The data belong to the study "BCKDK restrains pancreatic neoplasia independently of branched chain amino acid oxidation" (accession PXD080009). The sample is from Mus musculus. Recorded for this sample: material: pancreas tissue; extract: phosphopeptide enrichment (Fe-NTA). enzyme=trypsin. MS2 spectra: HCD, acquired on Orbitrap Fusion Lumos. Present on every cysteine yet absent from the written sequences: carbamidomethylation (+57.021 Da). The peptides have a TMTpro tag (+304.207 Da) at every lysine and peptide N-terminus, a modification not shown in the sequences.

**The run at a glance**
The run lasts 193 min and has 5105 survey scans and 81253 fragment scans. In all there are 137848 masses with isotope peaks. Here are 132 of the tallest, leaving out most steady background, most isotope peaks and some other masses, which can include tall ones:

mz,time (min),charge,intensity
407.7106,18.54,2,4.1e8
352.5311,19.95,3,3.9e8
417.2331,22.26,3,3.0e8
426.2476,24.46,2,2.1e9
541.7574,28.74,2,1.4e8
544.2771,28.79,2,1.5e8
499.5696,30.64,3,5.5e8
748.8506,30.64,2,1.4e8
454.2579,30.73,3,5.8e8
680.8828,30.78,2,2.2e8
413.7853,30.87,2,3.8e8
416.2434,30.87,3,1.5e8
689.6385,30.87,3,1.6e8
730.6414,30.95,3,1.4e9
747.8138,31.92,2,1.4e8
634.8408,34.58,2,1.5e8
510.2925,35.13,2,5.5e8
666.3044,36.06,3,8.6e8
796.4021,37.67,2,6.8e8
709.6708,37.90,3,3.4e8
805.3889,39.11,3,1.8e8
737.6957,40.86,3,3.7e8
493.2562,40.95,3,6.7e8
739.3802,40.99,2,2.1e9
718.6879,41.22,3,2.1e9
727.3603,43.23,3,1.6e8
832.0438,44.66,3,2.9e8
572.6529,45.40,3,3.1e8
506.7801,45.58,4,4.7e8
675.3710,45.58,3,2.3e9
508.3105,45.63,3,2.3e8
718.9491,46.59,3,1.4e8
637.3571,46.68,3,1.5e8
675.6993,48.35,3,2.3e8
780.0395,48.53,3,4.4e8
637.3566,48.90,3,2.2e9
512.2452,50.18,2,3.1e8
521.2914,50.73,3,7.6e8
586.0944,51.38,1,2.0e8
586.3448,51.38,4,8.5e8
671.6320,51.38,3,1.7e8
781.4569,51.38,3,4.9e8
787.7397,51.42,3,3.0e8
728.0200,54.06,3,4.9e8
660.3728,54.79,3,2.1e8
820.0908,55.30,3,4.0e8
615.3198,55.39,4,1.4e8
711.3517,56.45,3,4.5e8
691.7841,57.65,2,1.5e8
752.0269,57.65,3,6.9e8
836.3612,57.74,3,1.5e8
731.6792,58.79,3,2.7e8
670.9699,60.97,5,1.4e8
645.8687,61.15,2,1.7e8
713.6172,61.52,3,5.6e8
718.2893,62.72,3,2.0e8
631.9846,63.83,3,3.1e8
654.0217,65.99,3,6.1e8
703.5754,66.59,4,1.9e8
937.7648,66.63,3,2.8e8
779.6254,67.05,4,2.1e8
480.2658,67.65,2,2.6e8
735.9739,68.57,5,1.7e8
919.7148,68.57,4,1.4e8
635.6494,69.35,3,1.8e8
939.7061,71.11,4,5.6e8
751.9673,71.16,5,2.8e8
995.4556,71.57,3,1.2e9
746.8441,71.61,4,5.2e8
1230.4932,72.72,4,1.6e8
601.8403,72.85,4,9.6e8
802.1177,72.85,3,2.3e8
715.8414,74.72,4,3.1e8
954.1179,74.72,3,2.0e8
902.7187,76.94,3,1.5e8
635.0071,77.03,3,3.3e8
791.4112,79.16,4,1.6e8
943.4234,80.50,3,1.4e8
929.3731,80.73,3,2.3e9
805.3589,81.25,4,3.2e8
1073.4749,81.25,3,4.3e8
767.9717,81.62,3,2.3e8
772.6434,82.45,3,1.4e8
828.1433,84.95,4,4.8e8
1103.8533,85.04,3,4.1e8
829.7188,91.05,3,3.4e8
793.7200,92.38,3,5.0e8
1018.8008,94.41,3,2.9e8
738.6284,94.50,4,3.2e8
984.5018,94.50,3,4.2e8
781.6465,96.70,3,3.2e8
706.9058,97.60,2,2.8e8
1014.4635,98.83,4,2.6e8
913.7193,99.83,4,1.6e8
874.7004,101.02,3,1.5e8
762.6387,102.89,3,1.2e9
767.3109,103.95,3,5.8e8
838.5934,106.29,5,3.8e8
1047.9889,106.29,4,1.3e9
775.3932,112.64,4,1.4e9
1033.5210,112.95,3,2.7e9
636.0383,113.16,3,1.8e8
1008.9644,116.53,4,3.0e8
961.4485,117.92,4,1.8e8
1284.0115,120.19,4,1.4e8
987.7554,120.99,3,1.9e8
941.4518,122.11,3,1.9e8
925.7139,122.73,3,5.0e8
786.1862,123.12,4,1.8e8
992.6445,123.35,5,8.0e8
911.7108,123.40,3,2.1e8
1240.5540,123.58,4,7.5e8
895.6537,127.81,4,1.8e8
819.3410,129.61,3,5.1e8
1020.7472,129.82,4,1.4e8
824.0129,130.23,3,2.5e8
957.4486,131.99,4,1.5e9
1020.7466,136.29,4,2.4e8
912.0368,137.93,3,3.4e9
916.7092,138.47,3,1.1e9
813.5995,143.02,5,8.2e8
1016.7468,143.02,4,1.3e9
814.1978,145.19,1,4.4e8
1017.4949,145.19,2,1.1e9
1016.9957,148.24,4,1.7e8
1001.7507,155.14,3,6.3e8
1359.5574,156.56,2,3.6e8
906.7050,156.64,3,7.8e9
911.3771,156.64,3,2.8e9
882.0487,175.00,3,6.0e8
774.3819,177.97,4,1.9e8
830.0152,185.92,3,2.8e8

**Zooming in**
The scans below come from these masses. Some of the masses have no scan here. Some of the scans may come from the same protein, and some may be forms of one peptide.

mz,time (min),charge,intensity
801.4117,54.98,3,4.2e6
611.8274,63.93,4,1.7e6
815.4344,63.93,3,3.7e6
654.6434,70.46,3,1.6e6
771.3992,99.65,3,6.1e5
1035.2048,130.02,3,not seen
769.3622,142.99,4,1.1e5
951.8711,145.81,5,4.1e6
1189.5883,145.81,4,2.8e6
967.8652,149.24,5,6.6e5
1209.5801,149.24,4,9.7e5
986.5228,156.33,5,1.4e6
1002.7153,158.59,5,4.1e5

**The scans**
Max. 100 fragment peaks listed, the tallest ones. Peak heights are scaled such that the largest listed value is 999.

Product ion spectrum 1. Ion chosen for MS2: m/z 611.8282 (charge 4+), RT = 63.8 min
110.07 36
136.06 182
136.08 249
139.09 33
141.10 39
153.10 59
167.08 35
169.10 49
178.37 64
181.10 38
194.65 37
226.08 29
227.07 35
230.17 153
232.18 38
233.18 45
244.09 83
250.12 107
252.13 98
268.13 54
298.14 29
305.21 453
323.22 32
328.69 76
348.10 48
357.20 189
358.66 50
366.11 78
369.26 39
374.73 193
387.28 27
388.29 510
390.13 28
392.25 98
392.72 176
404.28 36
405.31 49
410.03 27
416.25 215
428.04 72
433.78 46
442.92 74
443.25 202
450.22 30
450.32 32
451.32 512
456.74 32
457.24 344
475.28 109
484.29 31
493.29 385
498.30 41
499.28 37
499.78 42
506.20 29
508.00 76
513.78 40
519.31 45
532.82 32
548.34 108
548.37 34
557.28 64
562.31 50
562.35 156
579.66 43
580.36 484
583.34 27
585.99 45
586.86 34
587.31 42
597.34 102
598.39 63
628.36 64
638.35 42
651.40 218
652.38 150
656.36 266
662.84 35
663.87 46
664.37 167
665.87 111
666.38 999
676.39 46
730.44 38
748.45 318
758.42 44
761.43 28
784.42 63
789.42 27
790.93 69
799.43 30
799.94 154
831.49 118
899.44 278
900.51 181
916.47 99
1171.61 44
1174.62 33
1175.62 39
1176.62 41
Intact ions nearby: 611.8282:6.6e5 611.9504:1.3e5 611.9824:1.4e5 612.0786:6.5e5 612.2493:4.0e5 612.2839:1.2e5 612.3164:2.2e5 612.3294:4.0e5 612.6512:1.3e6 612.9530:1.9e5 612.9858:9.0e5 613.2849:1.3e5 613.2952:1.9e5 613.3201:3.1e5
What it could be:
* STYQDKPST(ph)PAEK - 0.98
From: Calpastatin (Cast, P51125)
Interpreted peaks: 136.08 (Y immonium), 141.10 (int. PA-CO), 169.10 (int. PA), 244.09 (int. QD), 298.14 (int. PAE), 305.21 (tag ion), 348.10 (int. PST(ph)-H2O), 366.11 (int. PST(ph)), 374.73 (y(4)++), 392.25 (b(1)+), 416.25 (y(5)-H3PO4++), 451.32 (y(1)+), 475.28 (b(2)-H2O+), 493.29 (b(2)+), 548.34 (int. DK), 557.28 (y(7)++), 562.35 (y(2)-H2O+), 580.36 (y(2)+), 628.36 (a(3)+), 638.35 (b(3)-H2O+), 651.40 (y(3)+), 656.36 (b(3)+), 666.38 (b(6)++), 676.39 (int. QDK), 730.44 (y(4)-H2O+), 748.45 (y(4)+), 758.42 (b(8)++), 784.42 (b(4)+), 799.94 (b(9)-H3PO4++), 831.49 (y(5)-H3PO4+), 899.44 (b(5)+)

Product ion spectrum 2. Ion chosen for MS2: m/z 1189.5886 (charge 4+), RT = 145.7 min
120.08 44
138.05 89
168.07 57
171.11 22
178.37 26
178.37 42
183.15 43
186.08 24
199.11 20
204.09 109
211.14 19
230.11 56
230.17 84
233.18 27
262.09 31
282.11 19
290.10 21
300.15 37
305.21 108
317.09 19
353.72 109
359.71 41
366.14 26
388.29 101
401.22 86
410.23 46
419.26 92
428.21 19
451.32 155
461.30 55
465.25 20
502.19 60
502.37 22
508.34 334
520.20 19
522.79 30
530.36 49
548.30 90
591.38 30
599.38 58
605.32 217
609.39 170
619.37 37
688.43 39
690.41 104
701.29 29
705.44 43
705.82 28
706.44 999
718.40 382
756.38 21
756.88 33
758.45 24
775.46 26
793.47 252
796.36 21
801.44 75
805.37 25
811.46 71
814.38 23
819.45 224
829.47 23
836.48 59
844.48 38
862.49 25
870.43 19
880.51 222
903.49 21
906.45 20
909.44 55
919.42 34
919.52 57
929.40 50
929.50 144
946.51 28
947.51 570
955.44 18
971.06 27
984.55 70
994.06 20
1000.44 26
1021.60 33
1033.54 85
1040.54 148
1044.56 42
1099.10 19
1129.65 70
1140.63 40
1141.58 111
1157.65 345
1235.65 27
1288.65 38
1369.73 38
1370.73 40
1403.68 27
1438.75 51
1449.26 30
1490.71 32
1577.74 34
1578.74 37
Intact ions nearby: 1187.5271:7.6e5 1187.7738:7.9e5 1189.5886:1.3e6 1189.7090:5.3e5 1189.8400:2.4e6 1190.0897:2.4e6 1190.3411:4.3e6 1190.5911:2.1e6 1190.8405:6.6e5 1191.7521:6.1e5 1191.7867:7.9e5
What it could be:
* NEGITQPLPDS(ph)PKPMGTDQAIDALSSDFTCSSPTGK - 0.99
From: Calpastatin (Cast, P51125)
Interpreted peaks: 120.08 (F immonium), 171.11 (int. GI), 183.15 (int. PL-CO), 199.11 (int. PT), 211.14 (int. PL), 230.11 (int. TQ), 262.09 (int. TC), 290.10 (int. SSD), 300.15 (int. EGI), 305.21 (tag ion), 353.72 (y(4)++), 419.26 (b(1)+), 428.21 (int. DQAI), 451.32 (y(1)+), 502.19 (int. PMGTD), 502.37 (int. PK-CO), 508.34 (y(2)+), 530.36 (int. PK), 548.30 (b(2)+), 591.38 (y(3)-H2O+), 605.32 (b(3)+), 609.39 (y(3)+), 688.43 (y(4)-H2O+), 690.41 (a(4)+), 706.44 (y(4)+), 718.40 (b(4)+), 758.45 (int. PKPM), 775.46 (y(5)-H2O+), 793.47 (y(5)+), 801.44 (b(5)-H2O+), 819.45 (b(5)+), 862.49 (y(6)-H2O+), 880.51 (y(6)+), 909.44 (int. PDS(ph)PK), 919.52 (a(6)+), 929.50 (b(6)-H2O+), 947.51 (b(6)+), 984.55 (b(13)-H3PO4++), 1033.54 (b(13)++), 1040.54 (y(7)+), 1044.56 (b(7)+), 1129.65 (a(8)+), 1140.63 (b(8)-NH3+), 1141.58 (y(8)+), 1157.65 (b(8)+), 1288.65 (y(9)+), 1369.73 (b(10)+), 1370.73 (b(10)+ isotope), 1403.68 (y(10)+), 1438.75 (b(11)-H3PO4+), 1490.71 (y(11)+), 1577.74 (y(12)+), 1578.74 (y(12)+ isotope)

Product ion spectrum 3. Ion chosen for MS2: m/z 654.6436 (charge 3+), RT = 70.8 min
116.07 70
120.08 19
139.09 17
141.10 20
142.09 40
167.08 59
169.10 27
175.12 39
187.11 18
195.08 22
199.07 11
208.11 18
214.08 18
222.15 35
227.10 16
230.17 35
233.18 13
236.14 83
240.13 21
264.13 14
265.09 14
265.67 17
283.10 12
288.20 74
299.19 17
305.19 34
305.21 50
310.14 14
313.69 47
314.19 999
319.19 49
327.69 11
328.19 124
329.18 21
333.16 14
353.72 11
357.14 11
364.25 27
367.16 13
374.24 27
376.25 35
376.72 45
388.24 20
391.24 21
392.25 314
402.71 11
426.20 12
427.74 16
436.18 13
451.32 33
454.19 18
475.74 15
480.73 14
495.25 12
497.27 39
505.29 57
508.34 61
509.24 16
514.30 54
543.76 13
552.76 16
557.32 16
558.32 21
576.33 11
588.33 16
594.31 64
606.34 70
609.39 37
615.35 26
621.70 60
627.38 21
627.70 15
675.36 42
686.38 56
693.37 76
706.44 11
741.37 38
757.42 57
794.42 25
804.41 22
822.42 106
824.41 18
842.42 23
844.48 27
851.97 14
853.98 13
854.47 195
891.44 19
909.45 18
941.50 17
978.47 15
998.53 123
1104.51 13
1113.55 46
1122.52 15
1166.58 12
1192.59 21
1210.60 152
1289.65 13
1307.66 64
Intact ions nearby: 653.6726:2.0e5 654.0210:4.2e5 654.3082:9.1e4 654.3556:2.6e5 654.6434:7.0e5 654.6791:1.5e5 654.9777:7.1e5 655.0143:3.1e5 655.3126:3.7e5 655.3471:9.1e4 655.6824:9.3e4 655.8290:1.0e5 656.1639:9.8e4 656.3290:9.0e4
Compared with scan 2, the neutral mass is about 2793.42 Da lighter. Recurring here: scan 2's y(1)+, y(2)+, y(3)+, y(4)+ and y(4)++.
What it could be:
* SSDFTCSS(ph)PTGK - 0.85
* SSDFTCS(ph)SPTGK - 0.05
Too few site-determining ions to place the modification firmly.
From: Calpastatin (Cast, P51125)
Interpreted peaks, assuming the first: 120.08 (F immonium), 305.21 (tag ion), 353.72 (y(4)++), 364.25 (a(1)+), 388.24 (y(5)-H3PO4++), 392.25 (b(1)+), 451.32 (y(1)+), 508.34 (y(2)+), 594.31 (b(3)+), 609.39 (y(3)+), 706.44 (y(4)+), 741.37 (b(4)+), 824.41 (b(5)-H2O+), 842.42 (b(5)+)

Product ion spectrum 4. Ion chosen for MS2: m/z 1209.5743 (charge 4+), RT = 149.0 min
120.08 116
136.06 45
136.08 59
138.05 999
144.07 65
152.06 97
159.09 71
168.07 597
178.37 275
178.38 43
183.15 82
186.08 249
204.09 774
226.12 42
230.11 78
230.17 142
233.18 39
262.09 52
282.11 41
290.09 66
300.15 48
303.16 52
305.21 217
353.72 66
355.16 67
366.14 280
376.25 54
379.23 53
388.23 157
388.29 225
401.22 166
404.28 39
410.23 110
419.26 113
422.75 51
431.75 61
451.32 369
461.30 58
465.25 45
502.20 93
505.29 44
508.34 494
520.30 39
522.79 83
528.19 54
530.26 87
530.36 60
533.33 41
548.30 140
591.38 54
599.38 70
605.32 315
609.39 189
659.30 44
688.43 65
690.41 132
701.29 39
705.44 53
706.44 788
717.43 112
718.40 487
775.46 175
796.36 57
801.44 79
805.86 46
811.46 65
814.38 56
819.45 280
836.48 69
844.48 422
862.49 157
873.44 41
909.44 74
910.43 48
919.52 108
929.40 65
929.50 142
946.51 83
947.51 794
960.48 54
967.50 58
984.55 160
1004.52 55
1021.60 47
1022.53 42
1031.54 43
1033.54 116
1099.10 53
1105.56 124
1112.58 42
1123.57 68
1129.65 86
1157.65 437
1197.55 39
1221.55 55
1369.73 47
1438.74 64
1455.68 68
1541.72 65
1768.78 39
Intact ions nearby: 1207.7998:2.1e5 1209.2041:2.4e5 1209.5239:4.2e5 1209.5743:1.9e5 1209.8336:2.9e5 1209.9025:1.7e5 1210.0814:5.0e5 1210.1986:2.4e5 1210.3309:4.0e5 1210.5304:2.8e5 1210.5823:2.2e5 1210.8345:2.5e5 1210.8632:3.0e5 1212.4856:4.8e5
Against scan 2, the neutral mass is about 79.94 Da heavier. Recurring here: that scan's b(8)+, b(10)+, b(13)++, y(1)+, y(2)+, y(3)+, y(4)+ and y(4)++. Moved by the same mass: that scan's y(8)+ to 1221.55.
What it could be:
* NEGITQPLPDS(ph)PKPMGTDQAIDALSSDFTCSS(ph)PTGK - 0.98
From: Calpastatin (Cast, P51125)
Interpreted peaks: 120.08 (F immonium), 226.12 (int. QP), 230.11 (int. TQ), 262.09 (int. TC), 300.15 (int. EGI), 305.21 (tag ion), 353.72 (y(4)++), 388.23 (y(5)-H3PO4++), 419.26 (b(1)+), 431.75 (y(6)-H3PO4++), 451.32 (y(1)+), 502.20 (int. PMGTD), 508.34 (y(2)+), 520.30 (a(2)+), 530.36 (int. PK), 548.30 (b(2)+), 591.38 (y(3)-H2O+), 605.32 (b(3)+), 609.39 (y(3)+), 688.43 (y(4)-H2O+), 690.41 (a(4)+), 706.44 (y(4)+), 718.40 (b(4)+), 775.46 (y(5)-H3PO4+), 801.44 (b(5)-H2O+), 819.45 (b(5)+), 862.49 (y(6)-H3PO4+), 873.44 (y(5)+), 909.44 (int. PDS(ph)PK), 919.52 (a(6)+), 929.50 (b(6)-H2O+), 947.51 (b(6)+), 960.48 (y(6)+), 984.55 (b(13)-H3PO4++), 1022.53 (y(7)-H3PO4+), 1033.54 (b(13)++), 1123.57 (y(8)-H3PO4+), 1129.65 (a(8)+), 1157.65 (b(8)+), 1221.55 (y(8)+), 1369.73 (b(10)+), 1438.74 (b(11)-H3PO4+)

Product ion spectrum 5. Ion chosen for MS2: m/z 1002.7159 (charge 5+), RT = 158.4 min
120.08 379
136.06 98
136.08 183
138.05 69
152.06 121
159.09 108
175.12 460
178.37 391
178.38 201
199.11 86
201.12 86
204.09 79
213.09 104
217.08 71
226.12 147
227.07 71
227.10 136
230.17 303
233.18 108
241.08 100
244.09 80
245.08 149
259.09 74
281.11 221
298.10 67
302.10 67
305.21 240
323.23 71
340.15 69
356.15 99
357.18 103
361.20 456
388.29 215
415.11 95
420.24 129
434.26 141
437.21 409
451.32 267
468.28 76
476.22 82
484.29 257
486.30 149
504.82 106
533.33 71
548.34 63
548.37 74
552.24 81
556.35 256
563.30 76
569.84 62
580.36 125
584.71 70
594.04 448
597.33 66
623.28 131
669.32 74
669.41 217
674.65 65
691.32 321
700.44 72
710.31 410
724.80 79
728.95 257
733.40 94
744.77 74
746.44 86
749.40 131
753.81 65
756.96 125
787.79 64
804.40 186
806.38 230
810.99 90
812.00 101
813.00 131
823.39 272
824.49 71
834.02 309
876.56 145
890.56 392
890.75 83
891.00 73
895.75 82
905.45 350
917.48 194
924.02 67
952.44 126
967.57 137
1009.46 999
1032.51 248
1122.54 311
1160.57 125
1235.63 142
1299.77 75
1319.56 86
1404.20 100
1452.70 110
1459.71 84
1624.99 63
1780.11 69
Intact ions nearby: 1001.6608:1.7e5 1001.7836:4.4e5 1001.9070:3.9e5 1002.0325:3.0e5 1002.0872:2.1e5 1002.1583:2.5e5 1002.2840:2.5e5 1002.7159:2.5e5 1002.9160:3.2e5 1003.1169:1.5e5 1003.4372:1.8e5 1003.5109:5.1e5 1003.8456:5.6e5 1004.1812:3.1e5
What it could be:
* DKDGKPLLPEPEETSKSLS(ph)ES(ph)ELIGELSADFDR at M+1 - 0.15
* DKDGKPLLPEPEETSKS(ph)LSES(ph)ELIGELSADFDR at M+1 - 0.15
* DKDGKPLLPEPEETSKS(ph)LS(ph)ESELIGELSADFDR at M+1 - 0.10
* DKDGKPLLPEPEETS(ph)KSLSES(ph)ELIGELSADFDR at M+1 - 0.10
* other - 0.50
Too few site-determining ions to place the modification firmly.
From: Calpastatin (Cast, P51125), if the peptide is right
Interpreted peaks, assuming the first: 120.08 (F immonium), 175.12 (y(1)+), 199.11 (int. PE-CO), 201.12 (int. SL), 227.10 (int. PE), 241.08 (int. EE-H2O), 259.09 (int. EE), 305.21 (tag ion), 356.15 (int. EPE), 420.24 (b(1)+), 437.21 (y(3)+), 484.29 (b(3)++), 486.30 (b(5)+++), 548.34 (int. KD), 552.24 (y(4)+), 556.35 (b(7)+++), 594.04 (b(8)+++), 623.28 (y(5)+), 669.41 (b(10)+++), 710.31 (y(6)+), 728.95 (b(5)++), 744.77 (b(12)+++), 787.79 (b(13)+++), 823.39 (y(7)+), 834.02 (b(7)++), 890.56 (b(8)++), 952.44 (y(8)+), 967.57 (b(3)+), 1009.46 (y(9)+), 1122.54 (y(10)+), 1235.63 (y(11)+), 1780.11 (b(8)+)

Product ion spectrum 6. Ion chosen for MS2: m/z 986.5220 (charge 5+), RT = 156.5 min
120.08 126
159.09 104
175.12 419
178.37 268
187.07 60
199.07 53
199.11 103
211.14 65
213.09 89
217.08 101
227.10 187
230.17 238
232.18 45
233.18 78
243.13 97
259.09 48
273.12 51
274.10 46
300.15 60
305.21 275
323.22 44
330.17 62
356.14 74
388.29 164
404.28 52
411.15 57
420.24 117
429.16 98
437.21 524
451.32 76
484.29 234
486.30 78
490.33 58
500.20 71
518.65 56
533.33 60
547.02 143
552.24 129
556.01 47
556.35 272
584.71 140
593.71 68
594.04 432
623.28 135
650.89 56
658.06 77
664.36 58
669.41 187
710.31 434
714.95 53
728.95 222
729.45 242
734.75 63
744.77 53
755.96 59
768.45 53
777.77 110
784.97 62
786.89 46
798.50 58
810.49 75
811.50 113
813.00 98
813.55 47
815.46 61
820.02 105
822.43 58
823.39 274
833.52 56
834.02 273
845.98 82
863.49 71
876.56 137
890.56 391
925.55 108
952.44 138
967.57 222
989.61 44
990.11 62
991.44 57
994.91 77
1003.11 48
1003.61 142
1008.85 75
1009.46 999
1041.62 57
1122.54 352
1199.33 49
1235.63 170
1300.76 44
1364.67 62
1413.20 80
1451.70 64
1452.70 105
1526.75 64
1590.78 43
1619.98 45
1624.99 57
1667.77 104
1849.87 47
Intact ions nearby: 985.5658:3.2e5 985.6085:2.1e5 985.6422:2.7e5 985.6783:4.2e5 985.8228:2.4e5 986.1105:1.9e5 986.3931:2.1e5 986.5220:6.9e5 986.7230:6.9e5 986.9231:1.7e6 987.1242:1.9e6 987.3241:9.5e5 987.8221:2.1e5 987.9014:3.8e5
What it could be:
* DKDGKPLLPEPEETSKS(ph)LSESELIGELSADFDR - 0.45
* DKDGKPLLPEPEETS(ph)KSLSESELIGELSADFDR - 0.25
* DKDGKPLLPEPEET(ph)SKSLSESELIGELSADFDR - 0.10
* DKDGKPLLPEPEETSKSLS(ph)ESELIGELSADFDR - 0.10
Too few site-determining ions to place the modification firmly.
From: Calpastatin (Cast, P51125)
Interpreted peaks, assuming the first: 120.08 (F immonium), 175.12 (y(1)+), 187.07 (int. GE), 199.07 (int. SE-H2O), 199.11 (int. PE-CO), 211.14 (int. PL), 217.08 (int. SE), 227.10 (int. PE), 243.13 (int. EL), 259.09 (int. EE), 273.12 (y(2)-NH3+), 274.10 (int. SAD), 300.15 (int. IGE), 305.21 (tag ion), 330.17 (int. LSE), 356.14 (int. EPE), 420.24 (b(1)+), 437.21 (y(3)+), 484.29 (b(3)++), 486.30 (b(5)+++), 490.33 (int. GK), 518.65 (b(6)+++), 552.24 (y(4)+), 556.35 (b(7)+++), 594.04 (b(8)+++), 623.28 (y(5)+), 669.41 (b(10)+++), 710.31 (y(6)+), 728.95 (b(5)++), 729.45 (b(5)++ isotope), 744.77 (b(12)+++), 823.39 (y(7)+), 834.02 (b(7)++), 890.56 (b(8)++), 952.44 (y(8)+), 967.57 (b(3)+), 991.44 (y(9)-H2O+), 1003.61 (b(10)++), 1009.46 (y(9)+), 1122.54 (y(10)+), 1235.63 (y(11)+), 1364.67 (y(12)+), 1413.20 (y(23)-H3PO4++), 1451.70 (y(13)+), 1452.70 (y(13)+ isotope), 1667.77 (y(15)+), 1849.87 (y(17)-H3PO4+)

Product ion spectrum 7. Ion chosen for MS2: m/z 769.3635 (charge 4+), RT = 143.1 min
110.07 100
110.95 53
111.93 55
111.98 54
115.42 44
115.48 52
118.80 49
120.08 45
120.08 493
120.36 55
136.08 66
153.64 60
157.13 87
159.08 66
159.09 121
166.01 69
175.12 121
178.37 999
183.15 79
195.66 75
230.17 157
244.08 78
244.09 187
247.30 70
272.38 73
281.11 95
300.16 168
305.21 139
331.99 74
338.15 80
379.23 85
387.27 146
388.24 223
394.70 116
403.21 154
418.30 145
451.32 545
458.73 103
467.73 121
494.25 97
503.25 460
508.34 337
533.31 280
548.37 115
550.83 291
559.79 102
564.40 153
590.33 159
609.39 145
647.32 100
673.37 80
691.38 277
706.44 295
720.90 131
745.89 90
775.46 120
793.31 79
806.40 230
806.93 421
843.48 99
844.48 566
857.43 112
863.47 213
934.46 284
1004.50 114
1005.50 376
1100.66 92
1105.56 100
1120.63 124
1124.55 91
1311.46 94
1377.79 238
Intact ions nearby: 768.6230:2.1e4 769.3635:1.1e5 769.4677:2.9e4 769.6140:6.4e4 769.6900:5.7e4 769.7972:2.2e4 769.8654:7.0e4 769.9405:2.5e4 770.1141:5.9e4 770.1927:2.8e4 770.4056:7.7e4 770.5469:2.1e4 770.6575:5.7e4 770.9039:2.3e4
Relative to scan 3, this peptide measures about 1112.52 Da heavier. Shared peaks include scan 3's y(1)+, y(2)+, y(3)+ and y(4)+.
What it could be:
* PMGTDQAIDALSSDFTCSS(ph)PTGK - 0.98
From: Calpastatin (Cast, P51125)
Interpreted peaks: 120.08 (F immonium), 300.16 (int. AID), 305.21 (tag ion), 388.24 (y(5)-H3PO4++), 451.32 (y(1)+), 508.34 (y(2)+), 533.31 (b(2)+), 590.33 (b(3)+), 609.39 (y(3)+), 673.37 (b(4)-H2O+), 691.38 (b(4)+), 706.44 (y(4)+), 775.46 (y(5)-H3PO4+), 806.40 (b(5)+), 934.46 (b(6)+), 1005.50 (b(7)+)

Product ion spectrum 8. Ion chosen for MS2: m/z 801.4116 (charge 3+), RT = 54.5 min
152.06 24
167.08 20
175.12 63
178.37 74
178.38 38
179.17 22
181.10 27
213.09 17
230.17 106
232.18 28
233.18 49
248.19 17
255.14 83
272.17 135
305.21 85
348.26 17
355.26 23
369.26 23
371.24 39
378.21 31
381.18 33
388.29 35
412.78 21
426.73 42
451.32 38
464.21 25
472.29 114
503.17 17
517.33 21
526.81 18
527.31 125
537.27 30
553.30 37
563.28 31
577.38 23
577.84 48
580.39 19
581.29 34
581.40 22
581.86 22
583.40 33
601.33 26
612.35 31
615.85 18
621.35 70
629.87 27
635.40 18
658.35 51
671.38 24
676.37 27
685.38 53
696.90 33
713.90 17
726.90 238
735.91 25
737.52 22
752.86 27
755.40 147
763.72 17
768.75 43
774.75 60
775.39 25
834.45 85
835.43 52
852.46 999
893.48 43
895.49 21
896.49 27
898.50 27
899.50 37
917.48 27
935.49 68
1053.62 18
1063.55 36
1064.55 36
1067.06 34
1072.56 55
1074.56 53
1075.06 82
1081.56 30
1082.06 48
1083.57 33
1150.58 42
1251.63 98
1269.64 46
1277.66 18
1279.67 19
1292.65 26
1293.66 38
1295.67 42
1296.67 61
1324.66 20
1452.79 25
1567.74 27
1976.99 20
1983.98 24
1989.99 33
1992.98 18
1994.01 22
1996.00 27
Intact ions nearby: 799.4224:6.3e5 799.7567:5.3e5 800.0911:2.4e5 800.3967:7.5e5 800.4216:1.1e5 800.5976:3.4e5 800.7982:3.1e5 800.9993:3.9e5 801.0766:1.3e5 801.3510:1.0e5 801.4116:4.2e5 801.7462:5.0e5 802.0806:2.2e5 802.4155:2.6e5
What it could be:
* KSNDTSQT(ph)PPGETVPR - 0.75
* KSNDTS(ph)QTPPGETVPR - 0.20
Too few site-determining ions to place the modification firmly.
From: Calpastatin (Cast, P51125)
Interpreted peaks, assuming the first: 175.12 (y(1)+), 255.14 (y(2)-NH3+), 272.17 (y(2)+), 305.21 (tag ion), 369.26 (b(1)++), 371.24 (y(3)+), 378.21 (y(7)++), 381.18 (int. PPGE), 412.78 (b(2)++), 426.73 (y(8)++), 472.29 (y(4)+), 527.31 (b(4)++), 577.84 (b(5)++), 581.29 (int. PPGETV), 601.33 (y(5)+), 612.35 (b(6)-H2O++), 621.35 (b(6)++), 658.35 (y(6)+), 676.37 (b(7)-H2O++), 685.38 (b(7)++), 726.90 (b(8)-H3PO4++), 737.52 (b(1)+), 755.40 (y(7)+), 768.75 (prec-H3PO4+++), 834.45 (y(8)-H2O+), 835.43 (y(8)-NH3+), 852.46 (y(8)+), 935.49 (y(9)-H3PO4+), 1053.62 (b(4)+), 1063.55 (y(10)-H3PO4+), 1064.55 (y(10)-H3PO4+ isotope), 1150.58 (y(11)-H3PO4+), 1251.63 (y(12)-H3PO4+), 1452.79 (b(8)-H3PO4+), 1567.74 (y(15)-H3PO4+)

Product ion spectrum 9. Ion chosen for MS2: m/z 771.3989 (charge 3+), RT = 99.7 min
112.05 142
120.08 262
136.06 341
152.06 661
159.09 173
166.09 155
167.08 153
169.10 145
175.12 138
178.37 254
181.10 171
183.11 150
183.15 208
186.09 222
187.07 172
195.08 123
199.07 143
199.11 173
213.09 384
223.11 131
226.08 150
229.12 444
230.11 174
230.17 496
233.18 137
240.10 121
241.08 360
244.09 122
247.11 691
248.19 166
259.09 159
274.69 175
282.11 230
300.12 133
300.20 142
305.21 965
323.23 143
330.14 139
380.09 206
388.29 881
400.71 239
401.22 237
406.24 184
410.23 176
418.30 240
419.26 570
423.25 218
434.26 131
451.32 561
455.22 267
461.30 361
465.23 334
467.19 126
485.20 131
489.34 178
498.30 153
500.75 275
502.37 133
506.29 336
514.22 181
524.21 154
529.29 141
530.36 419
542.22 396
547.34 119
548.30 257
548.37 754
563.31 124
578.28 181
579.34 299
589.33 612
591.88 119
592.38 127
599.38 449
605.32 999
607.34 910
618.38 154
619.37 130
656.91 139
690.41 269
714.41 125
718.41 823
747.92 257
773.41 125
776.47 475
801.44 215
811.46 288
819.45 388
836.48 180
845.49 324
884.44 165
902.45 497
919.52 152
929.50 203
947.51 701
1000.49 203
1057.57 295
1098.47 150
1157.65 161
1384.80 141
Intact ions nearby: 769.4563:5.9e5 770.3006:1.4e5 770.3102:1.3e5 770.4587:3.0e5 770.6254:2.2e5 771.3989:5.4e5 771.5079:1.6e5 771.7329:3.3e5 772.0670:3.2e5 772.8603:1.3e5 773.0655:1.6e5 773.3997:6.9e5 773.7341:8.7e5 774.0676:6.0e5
Against scan 2, this peptide measures about 2443.15 Da lighter. Recurring here: scan 2's b(1)+, b(2)+, b(3)+, b(4)+, b(5)+, b(6)+ and b(8)+.
What it could be:
* NEGITQPLPDS(ph)PKPM - 0.99
From: Calpastatin (Cast, P51125)
Interpreted peaks: 247.11 (y(2)+), 305.21 (tag ion), 380.09 (int. PDS(ph)), 419.26 (b(1)+), 423.25 (y(5)-H3PO4++), 529.29 (y(7)-H3PO4++), 548.30 (b(2)+), 578.28 (y(7)++), 605.32 (b(3)+), 690.41 (a(4)+), 718.41 (b(4)+), 776.47 (y(4)+), 801.44 (b(5)-H2O+), 819.45 (b(5)+), 845.49 (y(5)-H3PO4+), 919.52 (a(6)+), 929.50 (b(6)-H2O+), 947.51 (b(6)+), 1057.57 (y(7)-H3PO4+), 1157.65 (b(8)+)

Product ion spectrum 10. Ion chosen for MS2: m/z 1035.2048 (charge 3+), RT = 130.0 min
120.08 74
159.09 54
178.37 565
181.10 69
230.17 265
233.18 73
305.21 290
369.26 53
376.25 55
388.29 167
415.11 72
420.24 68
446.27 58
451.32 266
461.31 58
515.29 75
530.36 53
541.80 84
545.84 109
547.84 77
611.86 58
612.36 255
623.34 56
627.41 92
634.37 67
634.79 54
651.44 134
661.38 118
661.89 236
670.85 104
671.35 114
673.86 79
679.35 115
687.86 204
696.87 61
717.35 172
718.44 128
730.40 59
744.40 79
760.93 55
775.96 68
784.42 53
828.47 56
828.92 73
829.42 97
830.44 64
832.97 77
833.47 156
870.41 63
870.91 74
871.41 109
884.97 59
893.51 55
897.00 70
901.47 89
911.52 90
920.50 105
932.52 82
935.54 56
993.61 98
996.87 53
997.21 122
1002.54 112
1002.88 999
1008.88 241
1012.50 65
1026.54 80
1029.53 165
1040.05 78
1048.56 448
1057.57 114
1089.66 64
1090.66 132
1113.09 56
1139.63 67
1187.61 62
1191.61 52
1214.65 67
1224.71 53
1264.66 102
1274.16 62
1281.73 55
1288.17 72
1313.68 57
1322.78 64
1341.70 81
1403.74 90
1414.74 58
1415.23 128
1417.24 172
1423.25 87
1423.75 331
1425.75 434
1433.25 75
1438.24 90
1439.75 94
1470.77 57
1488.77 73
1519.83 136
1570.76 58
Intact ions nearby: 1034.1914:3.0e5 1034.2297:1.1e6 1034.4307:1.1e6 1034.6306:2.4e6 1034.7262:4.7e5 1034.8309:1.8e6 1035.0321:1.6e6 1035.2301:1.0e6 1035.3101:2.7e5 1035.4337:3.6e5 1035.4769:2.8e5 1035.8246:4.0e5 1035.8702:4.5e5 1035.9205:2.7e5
What it could be:
* KVEEEVINDQALQALSDS(ph)LGTR - 0.90
* KVEEEVINDQALQALS(ph)DSLGTR - 0.05
Too few site-determining ions to place the modification firmly.
From: Calpastatin (Cast, P51125)
Interpreted peaks, assuming the first: 305.21 (tag ion), 369.26 (b(1)++), 446.27 (y(4)+), 515.29 (y(5)-H3PO4+), 547.84 (b(4)++), 612.36 (b(5)++), 661.89 (b(6)++), 671.35 (y(13)-H3PO4++), 717.35 (y(7)-H3PO4+), 718.44 (b(7)++), 830.44 (y(8)-H3PO4+), 832.97 (b(9)++), 897.00 (b(10)++), 901.47 (y(9)-H3PO4+), 932.52 (b(11)++), 1002.54 (prec-H3PO4+++), 1029.53 (prec-NH3+++), 1322.78 (b(6)+), 1341.70 (y(13)-H3PO4+), 1414.74 (b(20)++), 1415.23 (b(20)++ isotope)

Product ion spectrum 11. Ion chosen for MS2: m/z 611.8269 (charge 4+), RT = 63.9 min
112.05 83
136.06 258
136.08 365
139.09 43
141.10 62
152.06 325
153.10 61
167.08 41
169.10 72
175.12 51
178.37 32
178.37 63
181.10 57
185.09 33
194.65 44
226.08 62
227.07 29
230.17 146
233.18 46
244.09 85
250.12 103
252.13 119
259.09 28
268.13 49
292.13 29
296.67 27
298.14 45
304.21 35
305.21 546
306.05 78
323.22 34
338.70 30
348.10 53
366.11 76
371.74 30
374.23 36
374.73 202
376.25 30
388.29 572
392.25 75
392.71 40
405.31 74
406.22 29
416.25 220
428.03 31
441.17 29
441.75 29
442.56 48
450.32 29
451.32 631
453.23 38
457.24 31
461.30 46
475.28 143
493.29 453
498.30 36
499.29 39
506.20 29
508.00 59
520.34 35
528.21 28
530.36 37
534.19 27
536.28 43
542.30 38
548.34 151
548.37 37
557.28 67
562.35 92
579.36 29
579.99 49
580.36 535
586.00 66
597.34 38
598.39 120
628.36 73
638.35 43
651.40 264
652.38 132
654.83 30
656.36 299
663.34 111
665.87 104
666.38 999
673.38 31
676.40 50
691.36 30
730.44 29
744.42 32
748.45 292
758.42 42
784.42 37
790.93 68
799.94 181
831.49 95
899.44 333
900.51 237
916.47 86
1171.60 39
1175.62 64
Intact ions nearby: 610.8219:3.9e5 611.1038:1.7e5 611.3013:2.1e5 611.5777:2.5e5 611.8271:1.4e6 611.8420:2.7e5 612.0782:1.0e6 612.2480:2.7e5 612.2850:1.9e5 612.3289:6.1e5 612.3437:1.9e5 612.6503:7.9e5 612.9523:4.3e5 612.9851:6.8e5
The same precursor as scan 1 and at about the same time. Shared peaks include that scan's b(6)++, b(8)++, y(1)+, y(2)+, y(3)+, y(4)+, y(4)++ and y(7)++.
What it could be:
* STYQDKPST(ph)PAEK - 0.98
From: Calpastatin (Cast, P51125)
Interpreted peaks: 136.08 (Y immonium), 141.10 (int. PA-CO), 167.08 (int. PS-H2O), 169.10 (int. PA), 185.09 (int. PS), 244.09 (int. QD), 292.13 (int. YQ), 298.14 (int. PAE), 305.21 (tag ion), 348.10 (int. PST(ph)-H2O), 366.11 (int. PST(ph)), 374.73 (y(4)++), 392.25 (b(1)+), 416.25 (y(5)-H3PO4++), 451.32 (y(1)+), 475.28 (b(2)-H2O+), 493.29 (b(2)+), 520.34 (int. DK-CO), 530.36 (int. KP), 534.19 (int. PST(ph)PA), 548.34 (int. DK), 557.28 (y(7)++), 562.35 (y(2)-H2O+), 580.36 (y(2)+), 628.36 (a(3)+), 638.35 (b(3)-H2O+), 651.40 (y(3)+), 656.36 (b(3)+), 666.38 (b(6)++), 676.40 (int. QDK), 730.44 (y(4)-H2O+), 748.45 (y(4)+), 758.42 (b(8)++), 784.42 (b(4)+), 799.94 (b(9)-H3PO4++), 831.49 (y(5)-H3PO4+), 899.44 (b(5)+)

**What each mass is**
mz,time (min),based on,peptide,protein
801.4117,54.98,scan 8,KSNDTSQT(ph)PPGETVPR (site uncertain),Cast
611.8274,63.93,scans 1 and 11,STYQDKPST(ph)PAEK,Cast
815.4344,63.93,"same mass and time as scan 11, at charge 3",STYQDKPST(ph)PAEK,Cast
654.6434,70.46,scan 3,SSDFTCSS(ph)PTGK (site uncertain),Cast
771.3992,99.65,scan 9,NEGITQPLPDS(ph)PKPM,Cast
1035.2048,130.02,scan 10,KVEEEVINDQALQALSDS(ph)LGTR (site uncertain),Cast
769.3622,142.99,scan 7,PMGTDQAIDALSSDFTCSS(ph)PTGK,Cast
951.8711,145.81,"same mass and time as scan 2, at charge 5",NEGITQPLPDS(ph)PKPMGTDQAIDALSSDFTCSSPTGK,Cast
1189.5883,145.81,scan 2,NEGITQPLPDS(ph)PKPMGTDQAIDALSSDFTCSSPTGK,Cast
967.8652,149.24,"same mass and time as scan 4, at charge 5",NEGITQPLPDS(ph)PKPMGTDQAIDALSSDFTCSS(ph)PTGK,Cast
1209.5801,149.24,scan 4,NEGITQPLPDS(ph)PKPMGTDQAIDALSSDFTCSS(ph)PTGK,Cast
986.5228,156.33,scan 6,DKDGKPLLPEPEETSKS(ph)LSESELIGELSADFDR (site uncertain),Cast
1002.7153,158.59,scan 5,DKDGKPLLPEPEETSKSLS(ph)ES(ph)ELIGELSADFDR at M+1 (only a guess),"Cast, if the peptide is right"

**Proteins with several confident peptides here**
- Scans 1, 2, 3, 4, 6, 7, 8, 9, 10 and 11: 8 peptides of Calpastatin (Cast, P51125). These scans cover residues 293-328, 360-381 and 426-487 of its 788 residues. Scan 5 may belong here too.